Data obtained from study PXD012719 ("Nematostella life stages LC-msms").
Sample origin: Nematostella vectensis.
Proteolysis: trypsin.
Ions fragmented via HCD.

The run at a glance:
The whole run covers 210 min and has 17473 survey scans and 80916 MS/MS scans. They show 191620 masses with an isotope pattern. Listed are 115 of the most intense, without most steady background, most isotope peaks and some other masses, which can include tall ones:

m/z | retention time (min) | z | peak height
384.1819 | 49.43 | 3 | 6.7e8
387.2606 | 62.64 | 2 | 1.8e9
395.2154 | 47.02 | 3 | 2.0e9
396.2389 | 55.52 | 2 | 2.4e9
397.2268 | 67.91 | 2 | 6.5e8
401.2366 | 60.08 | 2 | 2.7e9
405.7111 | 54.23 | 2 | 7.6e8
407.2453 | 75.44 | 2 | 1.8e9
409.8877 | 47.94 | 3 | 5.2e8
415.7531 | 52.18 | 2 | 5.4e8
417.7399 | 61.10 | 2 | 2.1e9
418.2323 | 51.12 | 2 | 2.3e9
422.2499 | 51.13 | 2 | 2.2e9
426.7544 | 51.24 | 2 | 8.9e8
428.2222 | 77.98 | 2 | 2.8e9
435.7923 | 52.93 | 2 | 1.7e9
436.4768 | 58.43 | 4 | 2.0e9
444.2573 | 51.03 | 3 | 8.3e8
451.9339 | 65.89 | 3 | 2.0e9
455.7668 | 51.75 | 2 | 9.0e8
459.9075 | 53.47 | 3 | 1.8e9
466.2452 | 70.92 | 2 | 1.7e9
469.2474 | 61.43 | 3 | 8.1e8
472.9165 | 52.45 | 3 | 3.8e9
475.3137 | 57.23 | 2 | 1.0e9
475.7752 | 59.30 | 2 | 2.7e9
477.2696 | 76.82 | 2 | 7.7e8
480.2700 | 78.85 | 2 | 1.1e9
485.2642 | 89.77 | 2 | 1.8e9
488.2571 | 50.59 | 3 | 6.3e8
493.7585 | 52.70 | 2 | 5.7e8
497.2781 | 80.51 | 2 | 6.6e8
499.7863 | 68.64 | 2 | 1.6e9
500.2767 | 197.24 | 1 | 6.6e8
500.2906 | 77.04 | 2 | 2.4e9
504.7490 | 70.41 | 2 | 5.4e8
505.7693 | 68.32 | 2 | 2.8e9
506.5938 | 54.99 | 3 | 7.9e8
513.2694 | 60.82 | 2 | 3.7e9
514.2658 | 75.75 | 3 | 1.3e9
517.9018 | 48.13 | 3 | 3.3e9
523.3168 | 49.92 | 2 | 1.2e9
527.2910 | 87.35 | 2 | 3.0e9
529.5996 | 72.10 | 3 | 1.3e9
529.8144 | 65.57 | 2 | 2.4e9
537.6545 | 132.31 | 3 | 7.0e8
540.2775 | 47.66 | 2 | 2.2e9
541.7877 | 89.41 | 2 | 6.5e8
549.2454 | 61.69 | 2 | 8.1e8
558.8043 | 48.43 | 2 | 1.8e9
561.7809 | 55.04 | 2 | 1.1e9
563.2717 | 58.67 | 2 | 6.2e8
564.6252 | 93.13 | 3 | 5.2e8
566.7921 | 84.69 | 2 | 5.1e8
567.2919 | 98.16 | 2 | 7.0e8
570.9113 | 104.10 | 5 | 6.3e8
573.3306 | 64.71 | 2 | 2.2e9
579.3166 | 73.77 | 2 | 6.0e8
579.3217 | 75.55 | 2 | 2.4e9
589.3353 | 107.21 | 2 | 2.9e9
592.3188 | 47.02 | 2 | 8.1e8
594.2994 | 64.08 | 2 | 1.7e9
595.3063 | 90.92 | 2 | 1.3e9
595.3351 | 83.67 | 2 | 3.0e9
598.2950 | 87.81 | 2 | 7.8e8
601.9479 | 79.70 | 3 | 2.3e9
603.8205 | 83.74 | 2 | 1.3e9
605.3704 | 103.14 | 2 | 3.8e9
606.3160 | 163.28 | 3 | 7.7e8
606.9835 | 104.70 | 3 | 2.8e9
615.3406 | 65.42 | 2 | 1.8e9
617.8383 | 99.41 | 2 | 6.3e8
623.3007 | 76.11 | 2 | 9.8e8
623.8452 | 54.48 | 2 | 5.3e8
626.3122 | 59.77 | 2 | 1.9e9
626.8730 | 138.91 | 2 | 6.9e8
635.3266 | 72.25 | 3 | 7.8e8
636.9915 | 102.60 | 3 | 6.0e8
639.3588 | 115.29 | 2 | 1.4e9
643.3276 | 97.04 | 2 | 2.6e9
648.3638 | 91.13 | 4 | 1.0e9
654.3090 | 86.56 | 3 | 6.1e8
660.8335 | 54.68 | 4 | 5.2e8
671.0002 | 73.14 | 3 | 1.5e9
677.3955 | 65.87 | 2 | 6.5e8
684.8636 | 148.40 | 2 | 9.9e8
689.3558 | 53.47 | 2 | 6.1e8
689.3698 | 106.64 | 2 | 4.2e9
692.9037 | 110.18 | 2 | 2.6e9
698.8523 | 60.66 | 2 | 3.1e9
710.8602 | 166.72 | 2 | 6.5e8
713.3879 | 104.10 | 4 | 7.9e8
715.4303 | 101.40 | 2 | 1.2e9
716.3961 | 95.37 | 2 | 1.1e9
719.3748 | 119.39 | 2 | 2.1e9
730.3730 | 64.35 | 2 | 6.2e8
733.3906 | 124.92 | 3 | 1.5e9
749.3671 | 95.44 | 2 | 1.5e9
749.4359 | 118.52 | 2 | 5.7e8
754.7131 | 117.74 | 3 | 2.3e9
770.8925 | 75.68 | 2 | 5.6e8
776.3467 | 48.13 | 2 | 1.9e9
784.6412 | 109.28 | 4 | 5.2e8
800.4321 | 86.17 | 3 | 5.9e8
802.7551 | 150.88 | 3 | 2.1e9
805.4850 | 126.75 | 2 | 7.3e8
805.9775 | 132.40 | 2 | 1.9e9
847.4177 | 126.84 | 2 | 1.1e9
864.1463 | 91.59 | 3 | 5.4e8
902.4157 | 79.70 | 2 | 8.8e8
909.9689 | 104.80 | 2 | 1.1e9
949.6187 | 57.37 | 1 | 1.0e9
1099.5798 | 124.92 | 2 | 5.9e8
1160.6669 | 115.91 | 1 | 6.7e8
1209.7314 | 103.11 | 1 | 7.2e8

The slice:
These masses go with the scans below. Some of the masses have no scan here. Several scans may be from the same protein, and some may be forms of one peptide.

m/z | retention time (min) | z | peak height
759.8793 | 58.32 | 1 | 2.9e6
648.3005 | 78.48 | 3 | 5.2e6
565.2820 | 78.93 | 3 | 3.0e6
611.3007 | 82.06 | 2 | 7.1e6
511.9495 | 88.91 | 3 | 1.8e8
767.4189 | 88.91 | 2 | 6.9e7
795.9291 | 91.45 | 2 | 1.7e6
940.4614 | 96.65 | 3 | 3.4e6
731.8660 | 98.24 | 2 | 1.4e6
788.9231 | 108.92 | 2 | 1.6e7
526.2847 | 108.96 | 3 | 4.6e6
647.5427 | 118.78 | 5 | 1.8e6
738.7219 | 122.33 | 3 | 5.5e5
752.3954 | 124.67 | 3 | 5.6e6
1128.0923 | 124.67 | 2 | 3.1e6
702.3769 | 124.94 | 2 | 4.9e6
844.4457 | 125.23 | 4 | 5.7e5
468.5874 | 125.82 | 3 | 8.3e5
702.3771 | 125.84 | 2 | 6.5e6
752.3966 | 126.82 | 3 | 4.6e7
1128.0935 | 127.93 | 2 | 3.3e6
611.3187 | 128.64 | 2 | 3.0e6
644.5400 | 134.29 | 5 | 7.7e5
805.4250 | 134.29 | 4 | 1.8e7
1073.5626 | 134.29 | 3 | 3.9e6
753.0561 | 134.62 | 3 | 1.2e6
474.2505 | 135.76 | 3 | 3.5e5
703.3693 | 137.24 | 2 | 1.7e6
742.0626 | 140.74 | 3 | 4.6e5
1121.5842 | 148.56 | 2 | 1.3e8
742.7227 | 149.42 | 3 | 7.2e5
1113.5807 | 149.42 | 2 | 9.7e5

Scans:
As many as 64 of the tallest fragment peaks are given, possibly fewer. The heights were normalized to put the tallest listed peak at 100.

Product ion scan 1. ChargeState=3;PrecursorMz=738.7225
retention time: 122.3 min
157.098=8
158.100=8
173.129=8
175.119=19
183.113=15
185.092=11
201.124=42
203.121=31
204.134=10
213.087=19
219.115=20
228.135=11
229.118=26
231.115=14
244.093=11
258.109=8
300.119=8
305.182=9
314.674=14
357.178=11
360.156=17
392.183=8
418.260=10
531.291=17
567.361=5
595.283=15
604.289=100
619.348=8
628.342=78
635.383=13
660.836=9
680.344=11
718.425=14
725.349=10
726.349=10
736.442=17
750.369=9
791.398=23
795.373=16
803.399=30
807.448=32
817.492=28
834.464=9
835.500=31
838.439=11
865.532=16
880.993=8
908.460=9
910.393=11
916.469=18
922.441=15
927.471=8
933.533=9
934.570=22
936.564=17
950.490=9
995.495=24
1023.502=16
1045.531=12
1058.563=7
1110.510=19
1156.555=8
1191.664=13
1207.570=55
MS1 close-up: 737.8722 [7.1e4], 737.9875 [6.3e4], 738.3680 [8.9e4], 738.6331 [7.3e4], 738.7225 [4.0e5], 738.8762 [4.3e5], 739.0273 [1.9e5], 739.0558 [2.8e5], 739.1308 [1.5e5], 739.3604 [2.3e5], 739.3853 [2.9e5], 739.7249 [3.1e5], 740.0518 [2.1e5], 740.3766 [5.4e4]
Marked peaks: 750.369 is y6, 910.393 is y7 +C[+57.0215], 1023.502 is y8 +L, 201.124 is b2 +VT, 635.383 is b6, 736.442 is b7 +T, 835.500 is b8 +V, 418.260 is b8++, 934.570 is b9 +V, 1191.664 is b11 +QE, 183.113 is b2-H2O, 718.425 is b7-H2O, 817.492 is b8-H2O, 173.129 is a2, 357.178 is int. VQE
Sequence: VTLAHLTVVQELC[+57.0215]DM[+15.9949]DLLK (90%)
Source protein: Vitellogenin (NEMVEDRAFT_v1g205229, A7S177)

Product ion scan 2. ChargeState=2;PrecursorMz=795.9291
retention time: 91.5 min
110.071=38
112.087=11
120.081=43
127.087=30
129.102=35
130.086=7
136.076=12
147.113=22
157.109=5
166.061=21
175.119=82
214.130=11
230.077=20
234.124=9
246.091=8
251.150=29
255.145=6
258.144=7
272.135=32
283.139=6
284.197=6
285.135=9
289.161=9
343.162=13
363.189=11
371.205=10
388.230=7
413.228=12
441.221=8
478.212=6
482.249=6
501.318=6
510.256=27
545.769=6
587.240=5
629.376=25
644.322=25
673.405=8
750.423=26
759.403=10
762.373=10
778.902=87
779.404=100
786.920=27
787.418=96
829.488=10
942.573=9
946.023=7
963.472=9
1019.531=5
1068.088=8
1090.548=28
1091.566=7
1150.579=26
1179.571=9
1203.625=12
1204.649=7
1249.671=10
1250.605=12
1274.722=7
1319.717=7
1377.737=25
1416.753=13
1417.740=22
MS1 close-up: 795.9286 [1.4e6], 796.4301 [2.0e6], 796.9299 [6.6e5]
Marked peaks: 175.119 is y1 +R, 289.161 is y2 +N, 388.230 is y3 +V, 501.318 is y4 +L, 629.376 is y6 +GA, 829.488 is y8 +SL, 942.573 is y9 +L, 1249.671 is y11 +C[+57.0215]F, 1377.737 is y12 +Q, 214.130 is b1 +[+57.0215]-R, 762.373 is b5, 510.256 is b8++ +SLG, 1090.548 is b9 +A, 545.769 is b9++, 1203.625 is b10 +L, 1416.753 is b12 +VN, 157.109 is y1-H2O, 272.135 is y2-NH3, 371.205 is y3-NH3, 786.920 is precursor-H2O++, 787.418 is precursor-NH3++, 258.144 is int. SLG, 284.197 is int. ALV, 112.087 is immonium R-NH3, 120.081 is immonium F
Sequence: [+57.0215]-RQC[+57.0215]FLSLGALVNR (85%)
Source protein: Vitellogenin (NEMVEDRAFT_v1g205229, A7S177)

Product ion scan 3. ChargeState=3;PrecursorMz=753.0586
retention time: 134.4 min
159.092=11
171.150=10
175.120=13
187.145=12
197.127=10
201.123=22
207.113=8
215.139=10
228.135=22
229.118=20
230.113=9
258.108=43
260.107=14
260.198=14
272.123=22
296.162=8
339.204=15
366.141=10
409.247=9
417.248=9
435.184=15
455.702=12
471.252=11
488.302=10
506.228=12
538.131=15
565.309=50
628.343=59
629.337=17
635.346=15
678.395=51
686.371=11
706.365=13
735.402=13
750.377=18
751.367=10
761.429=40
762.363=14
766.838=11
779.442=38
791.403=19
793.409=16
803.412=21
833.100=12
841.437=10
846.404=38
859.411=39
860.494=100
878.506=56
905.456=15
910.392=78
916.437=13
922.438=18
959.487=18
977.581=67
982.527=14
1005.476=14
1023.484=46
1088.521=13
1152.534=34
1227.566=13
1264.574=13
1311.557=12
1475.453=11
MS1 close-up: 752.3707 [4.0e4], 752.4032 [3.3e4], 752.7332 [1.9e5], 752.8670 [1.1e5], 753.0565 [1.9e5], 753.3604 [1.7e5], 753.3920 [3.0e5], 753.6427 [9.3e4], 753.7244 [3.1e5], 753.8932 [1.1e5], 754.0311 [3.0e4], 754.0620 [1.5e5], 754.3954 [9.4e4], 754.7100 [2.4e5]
Against scan 1, the neutral mass is about 43.01 Da heavier. Shared peaks include that scan's y6, y7 and y8. Moved by the same mass: scan 1's b6 to 678.395, b7 to 779.442, b8 to 878.506, b9 to 977.581.
Marked peaks: 260.198 is y2 +LK, 187.145 is y3++ +L, 488.302 is y4 +D, 635.346 is y5 +M[+15.9949], 750.377 is y6 +D, 910.392 is y7 +C[+57.0215], 455.702 is y7++, 1023.484 is y8 +L, 1152.534 is y9 +E, 565.309 is b5, 678.395 is b6 +L, 779.442 is b7 +T, 878.506 is b8 +V, 977.581 is b9 +V, 686.371 is y6-CH4SO, 846.404 is y7-CH4SO, 959.487 is y8-CH4SO, 1005.476 is y8-H2O, 339.204 is b3-H2O, 761.429 is b7-H2O, 860.494 is b8-H2O, 803.412 is b14-NH3++, 197.127 is int. TL-H2O, 201.123 is int. TV, 215.139 is int. TL, 228.135 is int. VQ, 229.118 is int. DL, 230.113 is int. QE-CO, 258.108 is int. QE, 538.131 is int. C[+57.0215]DM[+15.9949]D
Sequence: [+43.0058]-VTLAHLTVVQELC[+57.0215]DM[+15.9949]DLLK (60%)
Source protein: Vitellogenin (NEMVEDRAFT_v1g205229, A7S177), if the peptide is right

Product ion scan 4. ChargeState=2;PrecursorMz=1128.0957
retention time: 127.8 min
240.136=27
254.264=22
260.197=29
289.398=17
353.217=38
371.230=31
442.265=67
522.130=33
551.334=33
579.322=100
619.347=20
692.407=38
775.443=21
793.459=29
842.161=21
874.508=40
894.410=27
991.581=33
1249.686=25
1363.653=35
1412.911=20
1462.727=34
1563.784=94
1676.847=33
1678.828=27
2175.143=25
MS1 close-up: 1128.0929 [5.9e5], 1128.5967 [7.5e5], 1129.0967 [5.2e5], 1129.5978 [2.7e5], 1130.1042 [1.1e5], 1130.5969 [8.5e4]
Marked peaks: 260.197 is y2 +LK, 619.347 is y5 +MDL, 894.410 is y7 +C[+57.0215]D, 1363.653 is y11, 1462.727 is y12 +V, 1563.784 is y13 +T, 1676.847 is y14 +L, 371.230 is b3 +[+57.0215]-VTL, 442.265 is b4 +A, 579.322 is b5 +H, 692.407 is b6 +L, 793.459 is b7 +T, 991.581 is b9 +VV, 240.136 is b2-H2O, 353.217 is b3-H2O, 775.443 is b7-H2O, 874.508 is b8-H2O, 551.334 is b10-H2O++, 522.130 is int. C[+57.0215]DMD
Sequence: [+57.0215]-VTLAHLTVVQELC[+57.0215]DMDLLK (75%)
Source protein: Vitellogenin (NEMVEDRAFT_v1g205229, A7S177), if the peptide is right

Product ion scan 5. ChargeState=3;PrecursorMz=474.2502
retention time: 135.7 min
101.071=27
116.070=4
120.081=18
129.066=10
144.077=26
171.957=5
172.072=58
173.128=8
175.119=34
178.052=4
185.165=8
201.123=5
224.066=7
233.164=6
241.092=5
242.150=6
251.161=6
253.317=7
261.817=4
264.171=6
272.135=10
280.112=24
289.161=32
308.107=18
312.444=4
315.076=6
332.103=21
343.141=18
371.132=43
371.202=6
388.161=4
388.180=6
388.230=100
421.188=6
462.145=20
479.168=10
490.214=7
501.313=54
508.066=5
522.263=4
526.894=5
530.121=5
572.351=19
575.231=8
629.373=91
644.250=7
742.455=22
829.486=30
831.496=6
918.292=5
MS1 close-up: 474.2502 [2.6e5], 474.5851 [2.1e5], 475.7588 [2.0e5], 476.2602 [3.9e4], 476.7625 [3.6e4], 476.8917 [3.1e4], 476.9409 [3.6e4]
Relative to scan 2, this peptide measures about 170.11 Da lighter. Shared peaks include that scan's y1, y2, y3, y4, y6 and y8.
Marked peaks: 175.119 is y1 +R, 289.161 is y2 +N, 388.230 is y3 +V, 501.313 is y4 +L, 251.161 is y4++, 572.351 is y5 +A, 629.373 is y6 +G, 742.455 is y7 +L, 829.486 is y8 +S, 172.072 is b1 +[+43.0058]-Q, 332.103 is b2 +C[+57.0215], 479.168 is b3 +F, 272.135 is y2-NH3, 371.202 is y3-NH3, 315.076 is b2-NH3, 462.145 is b3-NH3, 575.231 is b4-NH3, 144.077 is a1, 129.066 is int. GA, 173.128 is int. LS-CO, 201.123 is int. LS, 242.150 is int. LGA, 280.112 is int. C[+57.0215]F-CO, 308.107 is int. C[+57.0215]F, 421.188 is int. C[+57.0215]FL, 101.071 is immonium Q, 120.081 is immonium F
Sequence: [+43.0058]-QC[+57.0215]FLSLGALVNR (80%)
Source protein: Vitellogenin (NEMVEDRAFT_v1g205229, A7S177), if the peptide is right

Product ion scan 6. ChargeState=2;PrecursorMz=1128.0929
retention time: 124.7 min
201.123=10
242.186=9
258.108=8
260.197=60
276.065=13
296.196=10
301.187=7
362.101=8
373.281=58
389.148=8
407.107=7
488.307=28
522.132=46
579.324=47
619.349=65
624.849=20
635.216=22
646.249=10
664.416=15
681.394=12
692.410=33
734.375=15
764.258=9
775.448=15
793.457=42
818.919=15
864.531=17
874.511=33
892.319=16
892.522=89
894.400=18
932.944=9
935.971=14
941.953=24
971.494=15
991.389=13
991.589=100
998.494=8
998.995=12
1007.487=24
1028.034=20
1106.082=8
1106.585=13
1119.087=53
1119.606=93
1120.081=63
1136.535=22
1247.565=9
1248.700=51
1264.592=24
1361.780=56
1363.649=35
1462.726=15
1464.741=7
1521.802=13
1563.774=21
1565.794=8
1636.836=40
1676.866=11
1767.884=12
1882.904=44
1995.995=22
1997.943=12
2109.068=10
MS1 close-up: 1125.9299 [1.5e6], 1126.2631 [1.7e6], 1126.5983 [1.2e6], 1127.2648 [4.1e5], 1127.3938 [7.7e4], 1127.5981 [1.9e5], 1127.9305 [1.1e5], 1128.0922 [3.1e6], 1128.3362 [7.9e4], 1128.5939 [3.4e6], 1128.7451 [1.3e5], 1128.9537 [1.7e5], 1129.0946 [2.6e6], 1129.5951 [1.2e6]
Marked peaks: 260.197 is y2 +LK, 373.281 is y3 +L, 488.307 is y4 +D, 619.349 is y5 +M, 734.375 is y6 +D, 894.400 is y7 +C[+57.0215], 1007.487 is y8 +L, 1136.535 is y9 +E, 1264.592 is y10 +Q, 1363.649 is y11 +V, 1462.726 is y12 +V, 1563.774 is y13 +T, 1676.866 is y14 +L, 935.971 is y15++ +H[+57.0215], 971.494 is y16++ +A, 1028.034 is y17++ +L, 201.123 is b2 +VT, 579.324 is b5 +LAH[+57.0215], 692.410 is b6 +L, 793.457 is b7 +T, 892.522 is b8 +V, 991.589 is b9 +V, 1248.700 is b11 +QE, 624.849 is b11++, 1361.780 is b12 +L, 681.394 is b12++, 1521.802 is b13 +C[+57.0215], 1636.836 is b14 +D, 818.919 is b14++, 1767.884 is b15 +M, 1882.904 is b16 +D, 941.953 is b16++, 1995.995 is b17 +L, 998.494 is b17++, 2109.068 is b18 +L, 242.186 is y2-H2O, 1247.565 is y10-NH3, 296.196 is b3-H2O, 775.448 is b7-H2O, 874.511 is b8-H2O, 932.944 is b16-H2O++, 664.416 is a6, 864.531 is a8, 1119.087 is precursor-H2O++, 258.108 is int. QE, 276.065 is int. C[+57.0215]D, 362.101 is int. DMD, 389.148 is int. LC[+57.0215]D, 407.107 is int. C[+57.0215]DM, 522.132 is int. C[+57.0215]DMD, 998.995 is b17++ M+1
Sequence: VTLAH[+57.0215]LTVVQELC[+57.0215]DMDLLK (90%)
Source protein: Vitellogenin (NEMVEDRAFT_v1g205229, A7S177)

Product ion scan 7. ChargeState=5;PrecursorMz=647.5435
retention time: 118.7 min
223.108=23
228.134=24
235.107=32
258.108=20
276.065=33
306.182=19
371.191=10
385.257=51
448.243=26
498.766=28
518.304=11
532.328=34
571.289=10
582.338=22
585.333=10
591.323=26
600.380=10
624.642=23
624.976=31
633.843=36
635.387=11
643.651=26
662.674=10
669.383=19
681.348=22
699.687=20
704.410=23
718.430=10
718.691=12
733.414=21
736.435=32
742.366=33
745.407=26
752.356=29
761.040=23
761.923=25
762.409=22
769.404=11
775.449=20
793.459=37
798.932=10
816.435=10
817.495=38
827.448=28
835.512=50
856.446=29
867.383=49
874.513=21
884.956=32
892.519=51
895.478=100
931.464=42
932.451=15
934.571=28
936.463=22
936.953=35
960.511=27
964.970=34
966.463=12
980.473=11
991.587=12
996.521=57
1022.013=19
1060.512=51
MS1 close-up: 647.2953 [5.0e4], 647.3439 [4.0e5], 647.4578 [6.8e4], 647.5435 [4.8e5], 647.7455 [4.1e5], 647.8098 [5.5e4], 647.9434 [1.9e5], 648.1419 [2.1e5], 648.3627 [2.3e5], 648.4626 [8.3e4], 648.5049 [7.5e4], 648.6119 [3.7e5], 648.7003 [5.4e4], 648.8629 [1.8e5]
Marked peaks: none
Sequence: no reliable match

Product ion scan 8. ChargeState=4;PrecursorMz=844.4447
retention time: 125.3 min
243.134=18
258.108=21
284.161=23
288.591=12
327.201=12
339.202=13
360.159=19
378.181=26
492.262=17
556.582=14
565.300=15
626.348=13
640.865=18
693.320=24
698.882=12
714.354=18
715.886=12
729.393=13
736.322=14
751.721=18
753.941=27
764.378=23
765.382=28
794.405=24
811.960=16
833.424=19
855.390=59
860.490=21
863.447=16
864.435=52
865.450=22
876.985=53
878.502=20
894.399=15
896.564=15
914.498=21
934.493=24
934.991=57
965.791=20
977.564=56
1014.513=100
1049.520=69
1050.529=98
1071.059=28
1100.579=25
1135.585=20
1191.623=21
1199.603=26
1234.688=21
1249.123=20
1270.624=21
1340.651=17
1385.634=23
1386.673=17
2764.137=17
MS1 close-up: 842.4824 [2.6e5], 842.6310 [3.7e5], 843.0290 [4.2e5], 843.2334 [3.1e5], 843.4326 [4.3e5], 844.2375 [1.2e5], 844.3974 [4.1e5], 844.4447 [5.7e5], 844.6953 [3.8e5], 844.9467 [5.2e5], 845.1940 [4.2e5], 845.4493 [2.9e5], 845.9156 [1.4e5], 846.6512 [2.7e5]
Marked peaks: 640.865 is y10++, 753.941 is y12++ +LL, 876.985 is y14++ +MD, 934.493 is y15++ +D, 1014.513 is y16++ +C[+57.0215], 1071.059 is y17++ +L, 1135.585 is y18++ +E, 1199.603 is y19++ +Q, 1249.123 is y20++ +V, 565.300 is b5, 878.502 is b8 +LTV, 977.564 is b9 +V, 1234.688 is b11 +QE, 339.202 is b3-H2O, 860.490 is b8-H2O, 327.201 is int. VVQ, 360.159 is int. MDL
Sequence: [+43.0058]-VTLAHLTVVQELC[+57.0215]DMDLLKTPEHFPIRR (25%)
Source protein: Vitellogenin (NEMVEDRAFT_v1g205229, A7S177), if the peptide is right

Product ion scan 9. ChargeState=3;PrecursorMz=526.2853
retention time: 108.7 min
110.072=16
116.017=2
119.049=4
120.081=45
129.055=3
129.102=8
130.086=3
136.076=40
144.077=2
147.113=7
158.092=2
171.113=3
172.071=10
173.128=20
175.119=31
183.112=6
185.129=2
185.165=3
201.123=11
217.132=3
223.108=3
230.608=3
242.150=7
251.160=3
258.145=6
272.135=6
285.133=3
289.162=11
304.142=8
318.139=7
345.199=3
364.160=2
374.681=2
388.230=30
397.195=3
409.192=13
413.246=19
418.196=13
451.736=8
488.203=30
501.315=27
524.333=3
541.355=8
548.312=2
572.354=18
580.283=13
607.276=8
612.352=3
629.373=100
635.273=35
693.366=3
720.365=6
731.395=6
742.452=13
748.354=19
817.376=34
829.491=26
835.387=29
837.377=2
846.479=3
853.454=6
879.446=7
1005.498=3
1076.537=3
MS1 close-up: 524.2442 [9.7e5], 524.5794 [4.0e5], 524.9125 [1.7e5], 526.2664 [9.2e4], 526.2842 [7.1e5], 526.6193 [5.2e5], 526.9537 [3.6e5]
Relative to scan 2, this peptide measures about 14.01 Da lighter. Shared peaks include scan 2's y1, y2, y3, y4, y6 and y8. Shifted by that mass: that scan's b5 to 748.354, b9 to 1076.537.
Marked peaks: 175.119 is y1 +R, 289.162 is y2 +N, 388.230 is y3 +V, 501.315 is y4 +L, 251.160 is y4++, 572.354 is y5 +A, 629.373 is y6 +G, 742.452 is y7 +L, 829.491 is y8 +S, 488.203 is b3 +[+43.0058]-RQC[+57.0215], 635.273 is b4 +F, 318.139 is b4++, 748.354 is b5 +L, 374.681 is b5++, 835.387 is b6 +S, 418.196 is b6++, 1005.498 is b8 +LG, 1076.537 is b9 +A, 158.092 is y1-NH3, 272.135 is y2-NH3, 612.352 is y6-NH3, 817.376 is b6-H2O, 409.192 is b6-H2O++, 607.276 is a4, 720.365 is a5, 171.113 is int. LG, 173.128 is int. LS-CO, 183.112 is int. LS-H2O, 185.129 is int. AL, 201.123 is int. LS, 242.150 is int. LGA, 258.145 is int. SLG, 120.081 is immonium F
Sequence: [+43.0058]-RQC[+57.0215]FLSLGALVNR (80%)
Source protein: Vitellogenin (NEMVEDRAFT_v1g205229, A7S177), if the peptide is right

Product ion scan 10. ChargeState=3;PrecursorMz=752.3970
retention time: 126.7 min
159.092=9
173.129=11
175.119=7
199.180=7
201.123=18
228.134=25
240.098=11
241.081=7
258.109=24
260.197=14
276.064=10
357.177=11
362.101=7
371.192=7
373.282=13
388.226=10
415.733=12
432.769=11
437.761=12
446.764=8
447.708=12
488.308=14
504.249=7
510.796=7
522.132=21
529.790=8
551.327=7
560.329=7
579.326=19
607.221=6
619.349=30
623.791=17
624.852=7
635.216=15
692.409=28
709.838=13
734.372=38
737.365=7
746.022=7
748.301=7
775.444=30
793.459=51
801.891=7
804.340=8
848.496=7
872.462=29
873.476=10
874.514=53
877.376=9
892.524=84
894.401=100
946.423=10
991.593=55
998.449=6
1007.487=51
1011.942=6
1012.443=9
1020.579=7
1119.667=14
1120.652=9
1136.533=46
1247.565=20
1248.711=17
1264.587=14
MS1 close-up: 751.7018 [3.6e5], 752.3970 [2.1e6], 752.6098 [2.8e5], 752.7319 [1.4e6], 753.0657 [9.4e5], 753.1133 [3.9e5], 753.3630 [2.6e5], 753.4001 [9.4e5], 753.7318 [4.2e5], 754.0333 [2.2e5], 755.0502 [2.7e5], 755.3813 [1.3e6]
The same neutral mass as scan 6, at another charge, but 2 min later. The peaks in common include that scan's y3, y4, y5, y6, y7, y8, y9 and y10.
Marked peaks: 260.197 is y2 +LK, 373.282 is y3 +L, 488.308 is y4 +D, 619.349 is y5 +M, 734.372 is y6 +D, 894.401 is y7 +C[+57.0215], 447.708 is y7++, 1007.487 is y8 +L, 504.249 is y8++, 1136.533 is y9 +E, 1264.587 is y10 +Q, 201.123 is b2 +VT, 579.326 is b5 +LAH[+57.0215], 692.409 is b6 +L, 793.459 is b7 +T, 892.524 is b8 +V, 446.764 is b8++, 991.593 is b9 +V, 1119.667 is b10 +Q, 560.329 is b10++, 1248.711 is b11 +E, 624.852 is b11++, 877.376 is y7-NH3, 1247.565 is y10-NH3, 623.791 is y10-H2O++, 775.444 is b7-H2O, 388.226 is b7-H2O++, 874.514 is b8-H2O, 437.761 is b8-H2O++, 551.327 is b10-H2O++, 173.129 is a2, 228.134 is int. VQ, 240.098 is int. QE-H2O, 258.109 is int. QE, 276.064 is int. C[+57.0215]D, 357.177 is int. VQE, 362.101 is int. DMD, 371.192 is int. QEL, 522.132 is int. C[+57.0215]DMD
Sequence: VTLAH[+57.0215]LTVVQELC[+57.0215]DMDLLK (70%)
Source protein: Vitellogenin (NEMVEDRAFT_v1g205229, A7S177), if the peptide is right

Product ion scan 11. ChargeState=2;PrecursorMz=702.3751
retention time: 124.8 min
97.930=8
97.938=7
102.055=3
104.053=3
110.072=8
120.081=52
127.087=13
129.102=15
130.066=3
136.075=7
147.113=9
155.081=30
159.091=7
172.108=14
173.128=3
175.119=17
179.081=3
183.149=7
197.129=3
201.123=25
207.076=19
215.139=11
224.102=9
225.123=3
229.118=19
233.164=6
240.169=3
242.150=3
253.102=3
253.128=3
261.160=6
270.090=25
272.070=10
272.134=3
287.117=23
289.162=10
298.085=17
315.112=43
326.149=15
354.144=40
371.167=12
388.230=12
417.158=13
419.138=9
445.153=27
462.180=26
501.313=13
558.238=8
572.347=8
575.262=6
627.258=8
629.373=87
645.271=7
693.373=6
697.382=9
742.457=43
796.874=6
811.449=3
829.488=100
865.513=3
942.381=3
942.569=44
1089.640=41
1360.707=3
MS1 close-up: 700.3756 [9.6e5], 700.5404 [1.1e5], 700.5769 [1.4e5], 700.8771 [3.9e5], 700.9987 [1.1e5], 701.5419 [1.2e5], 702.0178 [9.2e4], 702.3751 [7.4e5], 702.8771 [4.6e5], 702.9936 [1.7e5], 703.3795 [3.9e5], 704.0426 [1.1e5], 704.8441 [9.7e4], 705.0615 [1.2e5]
Relative to scan 2, this peptide measures about 187.11 Da lighter. The peaks in common include scan 2's y1, y2, y3, y4, y6, y8 and y9. Moved by the same mass: that scan's b5 to 575.262 (b4 here).
Marked peaks: 175.119 is y1 +R, 289.162 is y2 +N, 388.230 is y3 +V, 501.313 is y4 +L, 572.347 is y5 +A, 629.373 is y6 +G, 742.457 is y7 +L, 829.488 is y8 +S, 942.569 is y9 +L, 1089.640 is y10 +F, 155.081 is b1 +[+26.0157]-Q, 315.112 is b2 +C[+57.0215], 462.180 is b3 +F, 575.262 is b4 +L, 272.134 is y2-NH3, 298.085 is b2-NH3, 445.153 is b3-NH3, 558.238 is b4-NH3, 645.271 is b5-NH3, 127.087 is a1, 287.117 is a2, 693.373 is precursor-H2O++, 173.128 is int. LS-CO, 201.123 is int. LS, 233.164 is int. FL-CO, 242.150 is int. LGA, 261.160 is int. FL, 120.081 is immonium F
Sequence: [+26.0157]-QC[+57.0215]FLSLGALVNR (85%)
Source protein: Vitellogenin (NEMVEDRAFT_v1g205229, A7S177)

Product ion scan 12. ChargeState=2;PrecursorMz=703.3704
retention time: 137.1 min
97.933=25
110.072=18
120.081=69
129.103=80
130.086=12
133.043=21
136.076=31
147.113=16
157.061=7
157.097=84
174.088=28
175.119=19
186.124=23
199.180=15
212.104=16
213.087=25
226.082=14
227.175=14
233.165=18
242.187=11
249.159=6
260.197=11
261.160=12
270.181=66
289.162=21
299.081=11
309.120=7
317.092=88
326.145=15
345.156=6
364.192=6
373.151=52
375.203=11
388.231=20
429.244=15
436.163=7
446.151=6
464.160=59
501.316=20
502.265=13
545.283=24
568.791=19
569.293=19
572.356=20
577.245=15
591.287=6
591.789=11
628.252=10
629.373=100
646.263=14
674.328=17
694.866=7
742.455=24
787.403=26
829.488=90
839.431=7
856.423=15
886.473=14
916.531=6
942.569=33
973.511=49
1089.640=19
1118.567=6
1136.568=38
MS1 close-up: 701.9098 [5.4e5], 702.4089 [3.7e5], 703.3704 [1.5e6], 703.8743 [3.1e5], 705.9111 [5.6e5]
Against scan 11, the neutral mass is about 1.99 Da heavier. The peaks in common include that scan's y3, y4, y5, y6, y7, y8, y9 and y10. Moved by the same mass: that scan's b3 to 464.160, b4 to 577.245.
Marked peaks: 175.119 is y1 +R, 289.162 is y2 +N, 388.231 is y3 +V, 501.316 is y4 +L, 572.356 is y5 +A, 629.373 is y6 +G, 742.455 is y7 +L, 829.488 is y8 +S, 942.569 is y9 +L, 1089.640 is y10 +F, 157.061 is b1 +[+27.9949]-Q, 317.092 is b2 +C[+57.0215], 464.160 is b3 +F, 577.245 is b4 +L, 299.081 is b2-H2O, 446.151 is b3-H2O, 646.263 is b5-H2O, 436.163 is a3, 233.165 is int. FL-CO, 261.160 is int. FL, 120.081 is immonium F, 133.043 is immonium C(cam)
Sequence: [+27.9949]-QC[+57.0215]FLSLGALVNR (90%)
Source protein: Vitellogenin (NEMVEDRAFT_v1g205229, A7S177)

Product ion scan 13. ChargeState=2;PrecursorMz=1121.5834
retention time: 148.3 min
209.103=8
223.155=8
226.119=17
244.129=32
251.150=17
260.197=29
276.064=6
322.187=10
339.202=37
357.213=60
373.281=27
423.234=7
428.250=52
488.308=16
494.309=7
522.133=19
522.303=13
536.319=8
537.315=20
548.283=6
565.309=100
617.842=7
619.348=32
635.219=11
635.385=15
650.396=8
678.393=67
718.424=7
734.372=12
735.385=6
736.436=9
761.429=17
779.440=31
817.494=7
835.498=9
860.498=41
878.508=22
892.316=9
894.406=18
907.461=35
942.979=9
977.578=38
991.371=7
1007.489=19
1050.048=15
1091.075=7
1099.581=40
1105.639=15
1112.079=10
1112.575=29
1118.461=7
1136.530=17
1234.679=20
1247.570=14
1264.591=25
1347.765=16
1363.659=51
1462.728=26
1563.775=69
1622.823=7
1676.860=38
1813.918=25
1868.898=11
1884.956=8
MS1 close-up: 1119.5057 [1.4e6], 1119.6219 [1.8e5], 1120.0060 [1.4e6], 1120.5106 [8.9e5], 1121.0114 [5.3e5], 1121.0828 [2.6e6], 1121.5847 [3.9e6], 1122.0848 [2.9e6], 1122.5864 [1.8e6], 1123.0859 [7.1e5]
Marked peaks: none
Sequence: no reliable match

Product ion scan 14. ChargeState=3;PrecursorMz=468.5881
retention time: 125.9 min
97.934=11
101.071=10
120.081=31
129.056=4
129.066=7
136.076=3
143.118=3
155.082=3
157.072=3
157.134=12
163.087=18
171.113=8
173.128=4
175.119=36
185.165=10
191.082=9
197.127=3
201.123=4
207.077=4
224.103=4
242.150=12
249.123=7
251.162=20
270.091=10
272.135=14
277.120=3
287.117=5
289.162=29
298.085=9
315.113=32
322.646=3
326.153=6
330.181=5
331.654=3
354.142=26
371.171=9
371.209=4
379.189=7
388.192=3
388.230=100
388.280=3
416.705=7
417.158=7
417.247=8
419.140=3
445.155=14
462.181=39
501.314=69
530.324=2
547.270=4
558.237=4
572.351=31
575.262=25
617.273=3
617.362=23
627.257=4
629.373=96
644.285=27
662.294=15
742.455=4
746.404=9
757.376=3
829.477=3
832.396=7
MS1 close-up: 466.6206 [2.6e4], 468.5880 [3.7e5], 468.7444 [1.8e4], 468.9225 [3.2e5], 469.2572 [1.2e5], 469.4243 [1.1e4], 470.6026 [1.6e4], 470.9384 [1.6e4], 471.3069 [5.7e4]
The same neutral mass as scan 11, at another charge. Shared peaks include that scan's b4, y1, y2, y3, y4, y5, y6 and y7.
Marked peaks: 175.119 is y1 +R, 289.162 is y2 +N, 388.230 is y3 +V, 501.314 is y4 +L, 251.162 is y4++, 572.351 is y5 +A, 629.373 is y6 +G, 742.455 is y7 +L, 155.082 is b1 +[+26.0157]-Q, 315.113 is b2 +C[+57.0215], 462.181 is b3 +F, 575.262 is b4 +L, 662.294 is b5 +S, 832.396 is b7 +LG, 272.135 is y2-NH3, 371.209 is y3-NH3, 298.085 is b2-NH3, 445.155 is b3-NH3, 558.237 is b4-NH3, 644.285 is b5-H2O, 757.376 is b6-H2O, 287.117 is a2, 547.270 is a4, 129.066 is int. GA, 143.118 is int. LG-CO, 171.113 is int. LG, 173.128 is int. LS-CO, 201.123 is int. LS, 242.150 is int. LGA, 101.071 is immonium Q, 120.081 is immonium F
Sequence: [+26.0157]-QC[+57.0215]FLSLGALVNR (90%)
Source protein: Vitellogenin (NEMVEDRAFT_v1g205229, A7S177)

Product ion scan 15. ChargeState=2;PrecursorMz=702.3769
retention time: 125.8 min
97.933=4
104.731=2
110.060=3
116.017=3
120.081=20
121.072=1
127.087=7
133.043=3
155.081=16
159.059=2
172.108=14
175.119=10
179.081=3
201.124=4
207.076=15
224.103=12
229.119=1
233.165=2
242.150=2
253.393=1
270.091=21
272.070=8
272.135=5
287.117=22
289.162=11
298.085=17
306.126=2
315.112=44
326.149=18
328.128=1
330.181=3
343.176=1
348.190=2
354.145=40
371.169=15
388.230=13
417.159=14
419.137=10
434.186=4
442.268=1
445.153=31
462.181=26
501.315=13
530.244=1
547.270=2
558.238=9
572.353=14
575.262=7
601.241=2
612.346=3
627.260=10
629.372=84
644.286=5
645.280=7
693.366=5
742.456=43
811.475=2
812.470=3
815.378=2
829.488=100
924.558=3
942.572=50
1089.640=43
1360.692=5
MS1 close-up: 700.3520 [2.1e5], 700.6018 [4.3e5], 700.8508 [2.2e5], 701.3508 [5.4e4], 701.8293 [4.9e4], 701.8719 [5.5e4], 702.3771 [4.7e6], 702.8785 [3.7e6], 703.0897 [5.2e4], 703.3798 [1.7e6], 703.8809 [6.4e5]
The same neutral mass as scan 14, at another charge and at about the same time. The peaks in common include that scan's b4, y1, y2, y3, y4, y5, y6 and y7.
Marked peaks: 175.119 is y1 +R, 289.162 is y2 +N, 388.230 is y3 +V, 501.315 is y4 +L, 572.353 is y5 +A, 629.372 is y6 +G, 742.456 is y7 +L, 829.488 is y8 +S, 942.572 is y9 +L, 1089.640 is y10 +F, 155.081 is b1 +[+26.0157]-Q, 315.112 is b2 +C[+57.0215], 462.181 is b3 +F, 575.262 is b4 +L, 272.135 is y2-NH3, 612.346 is y6-NH3, 811.475 is y8-H2O, 924.558 is y9-H2O, 298.085 is b2-NH3, 445.153 is b3-NH3, 558.238 is b4-NH3, 644.286 is b5-H2O, 815.378 is b7-NH3, 127.087 is a1, 287.117 is a2, 434.186 is a3, 547.270 is a4, 693.366 is precursor-H2O++, 201.124 is int. LS, 242.150 is int. LGA, 330.181 is int. FLS-H2O, 348.190 is int. FLS, 120.081 is immonium F, 133.043 is immonium C(cam)
Sequence: [+26.0157]-QC[+57.0215]FLSLGALVNR (90%)
Source protein: Vitellogenin (NEMVEDRAFT_v1g205229, A7S177)

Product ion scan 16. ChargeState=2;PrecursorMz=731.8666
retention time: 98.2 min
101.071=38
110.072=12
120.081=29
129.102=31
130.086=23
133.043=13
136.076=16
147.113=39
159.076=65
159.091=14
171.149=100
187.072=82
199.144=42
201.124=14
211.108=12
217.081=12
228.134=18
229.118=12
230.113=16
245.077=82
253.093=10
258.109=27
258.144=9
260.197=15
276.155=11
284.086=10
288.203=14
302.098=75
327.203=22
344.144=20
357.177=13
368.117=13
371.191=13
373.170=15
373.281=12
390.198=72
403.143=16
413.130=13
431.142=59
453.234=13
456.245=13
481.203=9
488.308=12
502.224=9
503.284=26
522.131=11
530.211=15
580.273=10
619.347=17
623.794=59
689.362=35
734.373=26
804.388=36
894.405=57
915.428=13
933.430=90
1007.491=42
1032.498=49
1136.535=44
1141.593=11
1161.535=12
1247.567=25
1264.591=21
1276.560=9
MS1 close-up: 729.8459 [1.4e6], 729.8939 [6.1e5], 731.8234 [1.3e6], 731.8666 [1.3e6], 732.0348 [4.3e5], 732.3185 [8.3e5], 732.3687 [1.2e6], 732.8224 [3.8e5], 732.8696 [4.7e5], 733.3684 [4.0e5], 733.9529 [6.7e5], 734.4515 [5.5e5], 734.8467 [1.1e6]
Relative to scan 6, the neutral mass is about 792.45 Da lighter. The peaks in common include scan 6's y3, y4, y5, y6, y7, y8, y9 and y10. Shifted by that mass: scan 6's b11 to 456.245 (b4 here).
Marked peaks: 147.113 is y1 +K, 260.197 is y2 +L, 373.281 is y3 +L, 488.308 is y4 +D, 619.347 is y5 +M, 734.373 is y6 +D, 894.405 is y7 +C[+57.0215], 1007.491 is y8 +L, 1136.535 is y9 +E, 1264.591 is y10 +Q, 199.144 is b2 +VV, 327.203 is b3 +Q, 456.245 is b4 +E, 129.102 is y1-H2O, 130.086 is y1-NH3, 1247.567 is y10-NH3, 623.794 is y10-H2O++, 171.149 is a2, 357.177 is int. VQE, 371.191 is int. QEL, 522.131 is int. C[+57.0215]DMD, 101.071 is immonium Q, 133.043 is immonium C(cam)
Sequence: VVQELC[+57.0215]DMDLLK (99%)
Source protein: Vitellogenin (NEMVEDRAFT_v1g205229, A7S177)

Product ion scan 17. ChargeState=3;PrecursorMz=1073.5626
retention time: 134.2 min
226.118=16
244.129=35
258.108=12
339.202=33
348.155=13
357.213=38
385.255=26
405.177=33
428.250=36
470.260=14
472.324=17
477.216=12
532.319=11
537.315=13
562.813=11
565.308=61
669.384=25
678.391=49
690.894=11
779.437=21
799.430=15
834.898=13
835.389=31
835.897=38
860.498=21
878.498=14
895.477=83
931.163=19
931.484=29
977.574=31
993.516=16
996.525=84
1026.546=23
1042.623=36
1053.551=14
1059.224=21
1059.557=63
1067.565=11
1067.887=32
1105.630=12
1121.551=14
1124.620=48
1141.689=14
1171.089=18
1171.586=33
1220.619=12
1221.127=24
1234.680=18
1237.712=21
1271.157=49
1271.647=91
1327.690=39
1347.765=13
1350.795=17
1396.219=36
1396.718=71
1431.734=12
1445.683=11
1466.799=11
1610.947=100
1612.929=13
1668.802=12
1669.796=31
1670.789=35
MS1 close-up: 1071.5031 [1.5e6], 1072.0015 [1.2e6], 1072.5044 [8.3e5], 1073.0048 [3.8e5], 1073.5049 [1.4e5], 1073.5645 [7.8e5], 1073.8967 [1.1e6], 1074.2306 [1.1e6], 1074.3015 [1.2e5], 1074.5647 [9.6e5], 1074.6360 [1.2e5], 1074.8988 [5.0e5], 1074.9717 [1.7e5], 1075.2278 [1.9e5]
Marked peaks: 385.255 is y3 +PIR, 532.319 is y4 +F, 669.384 is y5 +H, 895.477 is y7 +PE, 996.525 is y8 +T, 1124.620 is y9 +K, 562.813 is y9++, 1237.712 is y10 +L, 1350.795 is y11 +L, 1121.551 is y18++, 1171.089 is y19++ +V, 1220.619 is y20++ +V, 1271.157 is y21++ +T, 1327.690 is y22++ +L, 1396.219 is y23++ +H, 1431.734 is y24++ +A, 244.129 is b2 +[+43.0058]-VT, 357.213 is b3 +L, 428.250 is b4 +A, 565.308 is b5 +H, 678.391 is b6 +L, 779.437 is b7 +T, 878.498 is b8 +V, 977.574 is b9 +V, 1105.630 is b10 +Q, 1234.680 is b11 +E, 1347.765 is b12 +L, 226.118 is b2-H2O, 339.202 is b3-H2O, 860.498 is b8-H2O, 537.315 is a5, 1067.565 is precursor-H2O+++, 1067.887 is precursor-NH3+++, 258.108 is int. QE, 470.260 is int. VQEL, 1171.586 is y19++ M+1, 1221.127 is y20++ M+1, 1396.718 is y23++ M+1
Sequence: [+43.0058]-VTLAHLTVVQELC[+57.0215]DMDLLKTPEHFPIR (85%)
Source protein: Vitellogenin (NEMVEDRAFT_v1g205229, A7S177)

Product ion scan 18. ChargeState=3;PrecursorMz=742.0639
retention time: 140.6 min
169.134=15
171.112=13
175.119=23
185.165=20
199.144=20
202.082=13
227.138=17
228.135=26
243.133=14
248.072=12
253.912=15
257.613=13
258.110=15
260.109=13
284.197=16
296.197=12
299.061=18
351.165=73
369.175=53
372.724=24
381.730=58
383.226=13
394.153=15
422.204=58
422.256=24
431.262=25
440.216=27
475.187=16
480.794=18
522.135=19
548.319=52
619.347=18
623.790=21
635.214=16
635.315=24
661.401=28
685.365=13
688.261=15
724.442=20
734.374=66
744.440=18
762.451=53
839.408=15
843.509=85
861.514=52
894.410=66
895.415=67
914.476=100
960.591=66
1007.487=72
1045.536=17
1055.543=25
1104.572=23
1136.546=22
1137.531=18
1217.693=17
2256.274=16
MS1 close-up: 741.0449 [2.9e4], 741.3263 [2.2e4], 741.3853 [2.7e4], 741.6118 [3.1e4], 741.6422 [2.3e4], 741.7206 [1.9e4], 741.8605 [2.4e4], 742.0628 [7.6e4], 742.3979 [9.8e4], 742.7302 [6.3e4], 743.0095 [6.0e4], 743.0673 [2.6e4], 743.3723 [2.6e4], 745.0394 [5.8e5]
Against scan 6, this peptide measures about 31.00 Da lighter. Recurring here: scan 6's y5, y6, y7, y8 and y9. Shifted by that mass: that scan's b5 to 548.319, b6 to 661.401, b7 to 762.451, b8 to 861.514, b9 to 960.591.
Marked peaks: 619.347 is y5, 734.374 is y6 +D, 894.410 is y7 +C[+57.0215], 1007.487 is y8 +L, 1136.546 is y9 +E, 227.138 is b2 +[+26.0157]-VT, 548.319 is b5 +LAH, 661.401 is b6 +L, 762.451 is b7 +T, 381.730 is b7++, 861.514 is b8 +V, 431.262 is b8++, 960.591 is b9 +V, 480.794 is b9++, 1217.693 is b11 +QE, 623.790 is y10-H2O++, 744.440 is b7-H2O, 372.724 is b7-H2O++, 843.509 is b8-H2O, 422.256 is b8-H2O++, 199.144 is a2, 228.135 is int. VQ, 243.133 is int. EL, 258.110 is int. QE, 475.187 is int. DMDL, 522.135 is int. C[+57.0215]DMD, 895.415 is y7 M+1
Sequence: [+26.0157]-VTLAHLTVVQELC[+57.0215]DMDLLK (70%)
Source protein: Vitellogenin (NEMVEDRAFT_v1g205229, A7S177), if the peptide is right

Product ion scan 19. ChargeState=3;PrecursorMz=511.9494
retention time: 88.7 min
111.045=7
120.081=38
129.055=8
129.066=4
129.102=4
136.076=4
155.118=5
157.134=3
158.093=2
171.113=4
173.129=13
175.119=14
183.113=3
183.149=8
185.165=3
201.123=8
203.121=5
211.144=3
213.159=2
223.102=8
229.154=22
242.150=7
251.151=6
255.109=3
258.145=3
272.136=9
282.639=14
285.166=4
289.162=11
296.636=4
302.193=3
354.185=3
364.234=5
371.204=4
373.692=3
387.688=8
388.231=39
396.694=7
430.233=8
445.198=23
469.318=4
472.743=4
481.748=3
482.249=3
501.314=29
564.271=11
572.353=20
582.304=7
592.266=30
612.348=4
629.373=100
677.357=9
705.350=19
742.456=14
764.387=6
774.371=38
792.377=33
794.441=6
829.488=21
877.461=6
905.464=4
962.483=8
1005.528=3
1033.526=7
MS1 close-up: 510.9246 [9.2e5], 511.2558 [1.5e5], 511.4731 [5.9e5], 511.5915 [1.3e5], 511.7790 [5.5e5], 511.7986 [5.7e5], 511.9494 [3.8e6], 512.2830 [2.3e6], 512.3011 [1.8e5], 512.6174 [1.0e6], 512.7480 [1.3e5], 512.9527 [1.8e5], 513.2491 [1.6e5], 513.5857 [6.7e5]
Relative to scan 2, the neutral mass is about 57.02 Da lighter. Shared peaks include scan 2's y1, y2, y3, y4, y6 and y8. Moved by the same mass, divided by the ion's charge: that scan's b5 to 705.350, b8++ to 481.748, b9 to 1033.526.
Marked peaks: 175.119 is y1 +R, 289.162 is y2 +N, 388.231 is y3 +V, 501.314 is y4 +L, 572.353 is y5 +A, 629.373 is y6 +G, 742.456 is y7 +L, 829.488 is y8 +S, 285.166 is b2 +RQ, 445.198 is b3 +C[+57.0215], 223.102 is b3++, 592.266 is b4 +F, 296.636 is b4++, 705.350 is b5 +L, 792.377 is b6 +S, 396.694 is b6++, 905.464 is b7 +L, 962.483 is b8 +G, 481.748 is b8++, 1033.526 is b9 +A, 158.093 is y1-NH3, 272.136 is y2-NH3, 371.204 is y3-NH3, 612.348 is y6-NH3, 774.371 is b6-H2O, 387.688 is b6-H2O++, 472.743 is b8-H2O++, 564.271 is a4, 677.357 is a5, 764.387 is a6, 1005.528 is a9, 129.066 is int. GA, 171.113 is int. LG, 173.129 is int. LS-CO, 183.113 is int. LS-H2O, 185.165 is int. LV-CO, 201.123 is int. LS, 213.159 is int. LV, 242.150 is int. LGA, 258.145 is int. SLG, 120.081 is immonium F, 482.249 is b8++ M+1
Sequence: RQC[+57.0215]FLSLGALVNR (99%)
Source protein: Vitellogenin (NEMVEDRAFT_v1g205229, A7S177)

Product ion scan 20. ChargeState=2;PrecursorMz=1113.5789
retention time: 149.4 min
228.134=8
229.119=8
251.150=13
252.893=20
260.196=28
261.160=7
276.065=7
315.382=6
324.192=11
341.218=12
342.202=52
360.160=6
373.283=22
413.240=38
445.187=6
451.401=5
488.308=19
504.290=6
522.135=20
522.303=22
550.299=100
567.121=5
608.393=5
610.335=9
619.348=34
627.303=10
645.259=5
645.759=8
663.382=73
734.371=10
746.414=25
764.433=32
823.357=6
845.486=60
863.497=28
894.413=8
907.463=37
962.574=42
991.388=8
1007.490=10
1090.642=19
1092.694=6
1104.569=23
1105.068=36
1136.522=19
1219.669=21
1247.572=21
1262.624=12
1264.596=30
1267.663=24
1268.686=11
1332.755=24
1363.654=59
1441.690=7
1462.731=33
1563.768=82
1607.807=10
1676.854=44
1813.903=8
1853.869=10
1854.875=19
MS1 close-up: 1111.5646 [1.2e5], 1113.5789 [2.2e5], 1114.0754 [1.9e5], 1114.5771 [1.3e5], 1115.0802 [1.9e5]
Relative to scan 6, this peptide measures about 29.03 Da lighter. Shared peaks include that scan's y7, y8, y9, y10, y11, y12, y13 and y14. Moved by the same mass: that scan's b5 to 550.299, b6 to 663.382, b7 to 764.433, b8 to 863.497, b9 to 962.574.
Marked peaks: 260.196 is y2 +LK, 373.283 is y3 +L, 488.308 is y4 +D, 619.348 is y5 +M, 734.371 is y6 +D, 894.413 is y7 +C[+57.0215], 1007.490 is y8 +L, 1136.522 is y9 +E, 1264.596 is y10 +Q, 1363.654 is y11 +V, 1462.731 is y12 +V, 1563.768 is y13 +T, 1676.854 is y14 +L, 1813.903 is y15 +H, 907.463 is y15++, 229.119 is b2 +[+27.9949]-VT, 342.202 is b3 +L, 413.240 is b4 +A, 550.299 is b5 +H, 663.382 is b6 +L, 764.433 is b7 +T, 863.497 is b8 +V, 962.574 is b9 +V, 1090.642 is b10 +Q, 1219.669 is b11 +E, 610.335 is b11++, 1332.755 is b12 +L, 1607.807 is b14 +C[+57.0215]D, 1853.869 is b16 +MD, 1247.572 is y10-NH3, 324.192 is b3-H2O, 746.414 is b7-H2O, 845.486 is b8-H2O, 522.303 is a5, 1104.569 is precursor-H2O++, 1105.068 is precursor-NH3++, 228.134 is int. VQ, 251.150 is int. HL, 276.065 is int. C[+57.0215]D, 360.160 is int. MDL, 522.135 is int. C[+57.0215]DMD, 1854.875 is b16 M+1
Sequence: [+27.9949]-VTLAHLTVVQELC[+57.0215]DMDLLK (90%)
Source protein: Vitellogenin (NEMVEDRAFT_v1g205229, A7S177)

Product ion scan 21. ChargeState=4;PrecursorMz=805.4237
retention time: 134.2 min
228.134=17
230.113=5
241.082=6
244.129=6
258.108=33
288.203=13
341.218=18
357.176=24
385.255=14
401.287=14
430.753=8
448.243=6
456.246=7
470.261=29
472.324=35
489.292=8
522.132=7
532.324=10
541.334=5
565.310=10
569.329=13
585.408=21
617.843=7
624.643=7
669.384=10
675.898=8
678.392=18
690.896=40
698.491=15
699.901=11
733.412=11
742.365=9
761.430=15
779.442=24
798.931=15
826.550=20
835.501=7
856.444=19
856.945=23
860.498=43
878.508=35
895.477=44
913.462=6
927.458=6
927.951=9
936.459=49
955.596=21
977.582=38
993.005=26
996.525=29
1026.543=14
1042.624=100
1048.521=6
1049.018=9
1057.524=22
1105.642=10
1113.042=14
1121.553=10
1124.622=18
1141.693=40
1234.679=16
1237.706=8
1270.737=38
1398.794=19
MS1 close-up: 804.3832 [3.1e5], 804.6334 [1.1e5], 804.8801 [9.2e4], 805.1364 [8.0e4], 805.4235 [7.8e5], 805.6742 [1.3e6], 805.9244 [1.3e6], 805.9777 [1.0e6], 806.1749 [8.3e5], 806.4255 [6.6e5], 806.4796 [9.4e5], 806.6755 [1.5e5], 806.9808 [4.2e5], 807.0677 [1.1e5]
Same neutral mass as scan 17, in a different charge state and at about the same time. Recurring here: that scan's y3, y4, y5, y7, y8, y9, y10 and y18++.
Marked peaks: 288.203 is y2 +IR, 385.255 is y3 +P, 532.324 is y4 +F, 669.384 is y5 +H, 895.477 is y7 +PE, 448.243 is y7++, 996.525 is y8 +T, 1124.622 is y9 +K, 1237.706 is y10 +L, 675.898 is y11++ +L, 733.412 is y12++ +D, 798.931 is y13++ +M, 856.444 is y14++ +D, 936.459 is y15++ +C[+57.0215], 624.643 is y15+++, 993.005 is y16++ +L, 1057.524 is y17++ +E, 1121.553 is y18++ +Q, 244.129 is b2 +[+43.0058]-VT, 565.310 is b5 +LAH, 678.392 is b6 +L, 779.442 is b7 +T, 878.508 is b8 +V, 977.582 is b9 +V, 489.292 is b9++, 1105.642 is b10 +Q, 1234.679 is b11 +E, 617.843 is b11++, 927.458 is y15-H2O++, 927.951 is y15-NH3++, 1048.521 is y17-H2O++, 1049.018 is y17-NH3++, 1113.042 is y18-NH3++, 761.430 is b7-H2O, 860.498 is b8-H2O, 430.753 is b8-H2O++, 228.134 is int. VQ, 230.113 is int. QE-CO, 258.108 is int. QE, 357.176 is int. VQE, 456.246 is int. VVQE, 470.261 is int. VQEL, 522.132 is int. C[+57.0215]DMD, 856.945 is y14++ M+1
Sequence: [+43.0058]-VTLAHLTVVQELC[+57.0215]DMDLLKTPEHFPIR (65%)
Source protein: Vitellogenin (NEMVEDRAFT_v1g205229, A7S177), if the peptide is right

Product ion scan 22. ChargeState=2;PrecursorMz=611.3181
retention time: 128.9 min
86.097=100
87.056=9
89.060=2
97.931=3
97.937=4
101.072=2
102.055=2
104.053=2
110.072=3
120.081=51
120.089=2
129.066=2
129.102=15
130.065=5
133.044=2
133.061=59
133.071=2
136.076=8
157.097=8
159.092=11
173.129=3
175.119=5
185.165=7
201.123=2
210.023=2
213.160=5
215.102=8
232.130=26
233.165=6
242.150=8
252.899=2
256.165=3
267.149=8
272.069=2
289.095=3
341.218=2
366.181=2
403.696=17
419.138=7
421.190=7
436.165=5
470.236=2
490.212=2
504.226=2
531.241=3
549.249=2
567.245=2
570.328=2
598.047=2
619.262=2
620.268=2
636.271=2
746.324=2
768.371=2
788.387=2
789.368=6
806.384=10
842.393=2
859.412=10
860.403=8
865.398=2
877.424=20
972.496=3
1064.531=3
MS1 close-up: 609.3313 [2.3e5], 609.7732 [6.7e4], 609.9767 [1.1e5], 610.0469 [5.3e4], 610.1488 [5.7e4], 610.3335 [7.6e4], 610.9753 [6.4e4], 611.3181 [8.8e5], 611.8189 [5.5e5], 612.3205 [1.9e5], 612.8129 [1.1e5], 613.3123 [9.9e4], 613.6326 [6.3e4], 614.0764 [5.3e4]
Marked peaks: 133.061 is y1 +N, 232.130 is y2 +V, 289.095 is b2 +QC[+57.0215], 436.165 is b3 +F, 549.249 is b4 +L, 806.384 is b7 +SLG, 877.424 is b8 +A, 215.102 is y2-NH3, 272.069 is b2-NH3, 419.138 is b3-NH3, 531.241 is b4-H2O, 619.262 is b5-NH3, 789.368 is b7-NH3, 859.412 is b8-H2O, 860.403 is b8-NH3, 972.496 is b9-H2O, 101.072 is a1, 129.066 is int. GA, 173.129 is int. LS-CO, 185.165 is int. LV-CO, 201.123 is int. LS, 213.160 is int. LV, 242.150 is int. LGA, 341.218 is int. GALV, 421.190 is int. C[+57.0215]FL, 86.097 is immonium L/I, 87.056 is immonium N, 120.081 is immonium F, 133.044 is immonium C(cam)
Sequence: QC[+57.0215]FLSLGALVN (99%)
Source protein: Vitellogenin (NEMVEDRAFT_v1g205229, A7S177)

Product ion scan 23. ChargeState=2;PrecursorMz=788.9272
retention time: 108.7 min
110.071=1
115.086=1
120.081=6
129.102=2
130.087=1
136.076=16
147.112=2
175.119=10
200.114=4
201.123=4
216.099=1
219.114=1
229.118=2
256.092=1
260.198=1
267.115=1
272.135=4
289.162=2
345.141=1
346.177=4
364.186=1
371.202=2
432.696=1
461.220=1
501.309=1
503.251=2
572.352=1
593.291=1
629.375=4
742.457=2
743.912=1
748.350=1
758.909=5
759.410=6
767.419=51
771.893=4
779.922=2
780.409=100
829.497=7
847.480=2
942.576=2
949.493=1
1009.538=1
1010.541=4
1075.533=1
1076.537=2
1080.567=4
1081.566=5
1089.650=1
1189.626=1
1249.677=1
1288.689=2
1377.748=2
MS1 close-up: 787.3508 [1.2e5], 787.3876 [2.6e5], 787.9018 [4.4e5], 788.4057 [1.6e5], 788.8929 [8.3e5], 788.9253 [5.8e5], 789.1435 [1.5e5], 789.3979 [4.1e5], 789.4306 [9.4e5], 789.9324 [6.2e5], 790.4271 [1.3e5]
Against scan 2, this peptide measures about 14.00 Da lighter. Recurring here: scan 2's y1, y2, y4, y6, y8, y9, y11 and y12. Moved by the same mass, divided by the ion's charge: that scan's b8++ to 503.251, b9 to 1076.537, b10 to 1189.626.
Marked peaks: 175.119 is y1 +R, 289.162 is y2 +N, 501.309 is y4 +LV, 572.352 is y5 +A, 629.375 is y6 +G, 742.457 is y7 +L, 829.497 is y8 +S, 942.576 is y9 +L, 1089.650 is y10 +F, 1249.677 is y11 +C[+57.0215], 1377.748 is y12 +Q, 200.114 is b1 +[+43.0058]-R, 748.350 is b5, 503.251 is b8++ +SLG, 1076.537 is b9 +A, 1189.626 is b10 +L, 1288.689 is b11 +V, 272.135 is y2-NH3, 371.202 is y3-NH3, 779.922 is precursor-H2O++, 780.409 is precursor-NH3++, 201.123 is int. LS, 120.081 is immonium F
Sequence: [+43.0058]-RQC[+57.0215]FLSLGALVNR (90%)
Source protein: Vitellogenin (NEMVEDRAFT_v1g205229, A7S177)

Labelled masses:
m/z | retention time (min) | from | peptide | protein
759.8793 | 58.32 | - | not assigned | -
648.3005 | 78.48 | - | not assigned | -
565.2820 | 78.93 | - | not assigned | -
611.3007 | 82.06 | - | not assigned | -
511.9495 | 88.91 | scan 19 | RQC[+57.0215]FLSLGALVNR | Vitellogenin (A7S177)
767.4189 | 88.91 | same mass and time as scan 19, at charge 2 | RQC[+57.0215]FLSLGALVNR | Vitellogenin (A7S177)
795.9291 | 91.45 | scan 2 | [+57.0215]-RQC[+57.0215]FLSLGALVNR | Vitellogenin (A7S177)
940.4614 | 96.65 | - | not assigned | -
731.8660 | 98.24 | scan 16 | VVQELC[+57.0215]DMDLLK | Vitellogenin (A7S177)
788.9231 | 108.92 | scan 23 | [+43.0058]-RQC[+57.0215]FLSLGALVNR | Vitellogenin (A7S177)
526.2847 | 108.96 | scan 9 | [+43.0058]-RQC[+57.0215]FLSLGALVNR (uncertain) | Vitellogenin (A7S177), if the peptide is right
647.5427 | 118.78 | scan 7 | not assigned | -
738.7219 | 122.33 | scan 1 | VTLAHLTVVQELC[+57.0215]DM[+15.9949]DLLK | Vitellogenin (A7S177)
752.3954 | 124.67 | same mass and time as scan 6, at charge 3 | VTLAH[+57.0215]LTVVQELC[+57.0215]DMDLLK | Vitellogenin (A7S177)
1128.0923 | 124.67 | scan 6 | VTLAH[+57.0215]LTVVQELC[+57.0215]DMDLLK | Vitellogenin (A7S177)
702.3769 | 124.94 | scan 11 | [+26.0157]-QC[+57.0215]FLSLGALVNR | Vitellogenin (A7S177)
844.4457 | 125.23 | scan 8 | [+43.0058]-VTLAHLTVVQELC[+57.0215]DMDLLKTPEHFPIRR (only a guess) | Vitellogenin (A7S177), if the peptide is right
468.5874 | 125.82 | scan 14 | [+26.0157]-QC[+57.0215]FLSLGALVNR | Vitellogenin (A7S177)
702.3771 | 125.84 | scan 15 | [+26.0157]-QC[+57.0215]FLSLGALVNR | Vitellogenin (A7S177)
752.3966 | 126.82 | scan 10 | VTLAH[+57.0215]LTVVQELC[+57.0215]DMDLLK (uncertain) | Vitellogenin (A7S177), if the peptide is right
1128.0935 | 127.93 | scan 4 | [+57.0215]-VTLAHLTVVQELC[+57.0215]DMDLLK (uncertain) | Vitellogenin (A7S177), if the peptide is right
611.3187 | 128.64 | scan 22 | QC[+57.0215]FLSLGALVN | Vitellogenin (A7S177)
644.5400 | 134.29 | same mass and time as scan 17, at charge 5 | [+43.0058]-VTLAHLTVVQELC[+57.0215]DMDLLKTPEHFPIR | Vitellogenin (A7S177)
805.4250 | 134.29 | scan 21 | [+43.0058]-VTLAHLTVVQELC[+57.0215]DMDLLKTPEHFPIR (uncertain) | Vitellogenin (A7S177), if the peptide is right
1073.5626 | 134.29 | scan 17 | [+43.0058]-VTLAHLTVVQELC[+57.0215]DMDLLKTPEHFPIR | Vitellogenin (A7S177)
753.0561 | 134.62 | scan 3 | [+43.0058]-VTLAHLTVVQELC[+57.0215]DM[+15.9949]DLLK (uncertain) | Vitellogenin (A7S177), if the peptide is right
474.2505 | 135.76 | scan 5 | [+43.0058]-QC[+57.0215]FLSLGALVNR (uncertain) | Vitellogenin (A7S177), if the peptide is right
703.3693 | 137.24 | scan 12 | [+27.9949]-QC[+57.0215]FLSLGALVNR | Vitellogenin (A7S177)
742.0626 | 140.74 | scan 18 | [+26.0157]-VTLAHLTVVQELC[+57.0215]DMDLLK (uncertain) | Vitellogenin (A7S177), if the peptide is right
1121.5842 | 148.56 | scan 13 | not assigned | -
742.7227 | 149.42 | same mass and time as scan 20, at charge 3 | [+27.9949]-VTLAHLTVVQELC[+57.0215]DMDLLK | Vitellogenin (A7S177)
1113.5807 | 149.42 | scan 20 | [+27.9949]-VTLAHLTVVQELC[+57.0215]DMDLLK | Vitellogenin (A7S177)

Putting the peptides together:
- Scans 1, 2, 6, 11, 12, 14, 15, 16, 17, 19, 20, 22 and 23: 6 peptides of Vitellogenin (NEMVEDRAFT_v1g205229, A7S177). These scans cover residues 487-526 of its 1488 residues. Scans 3, 4, 5, 8, 9, 10, 18 and 21 may belong here too.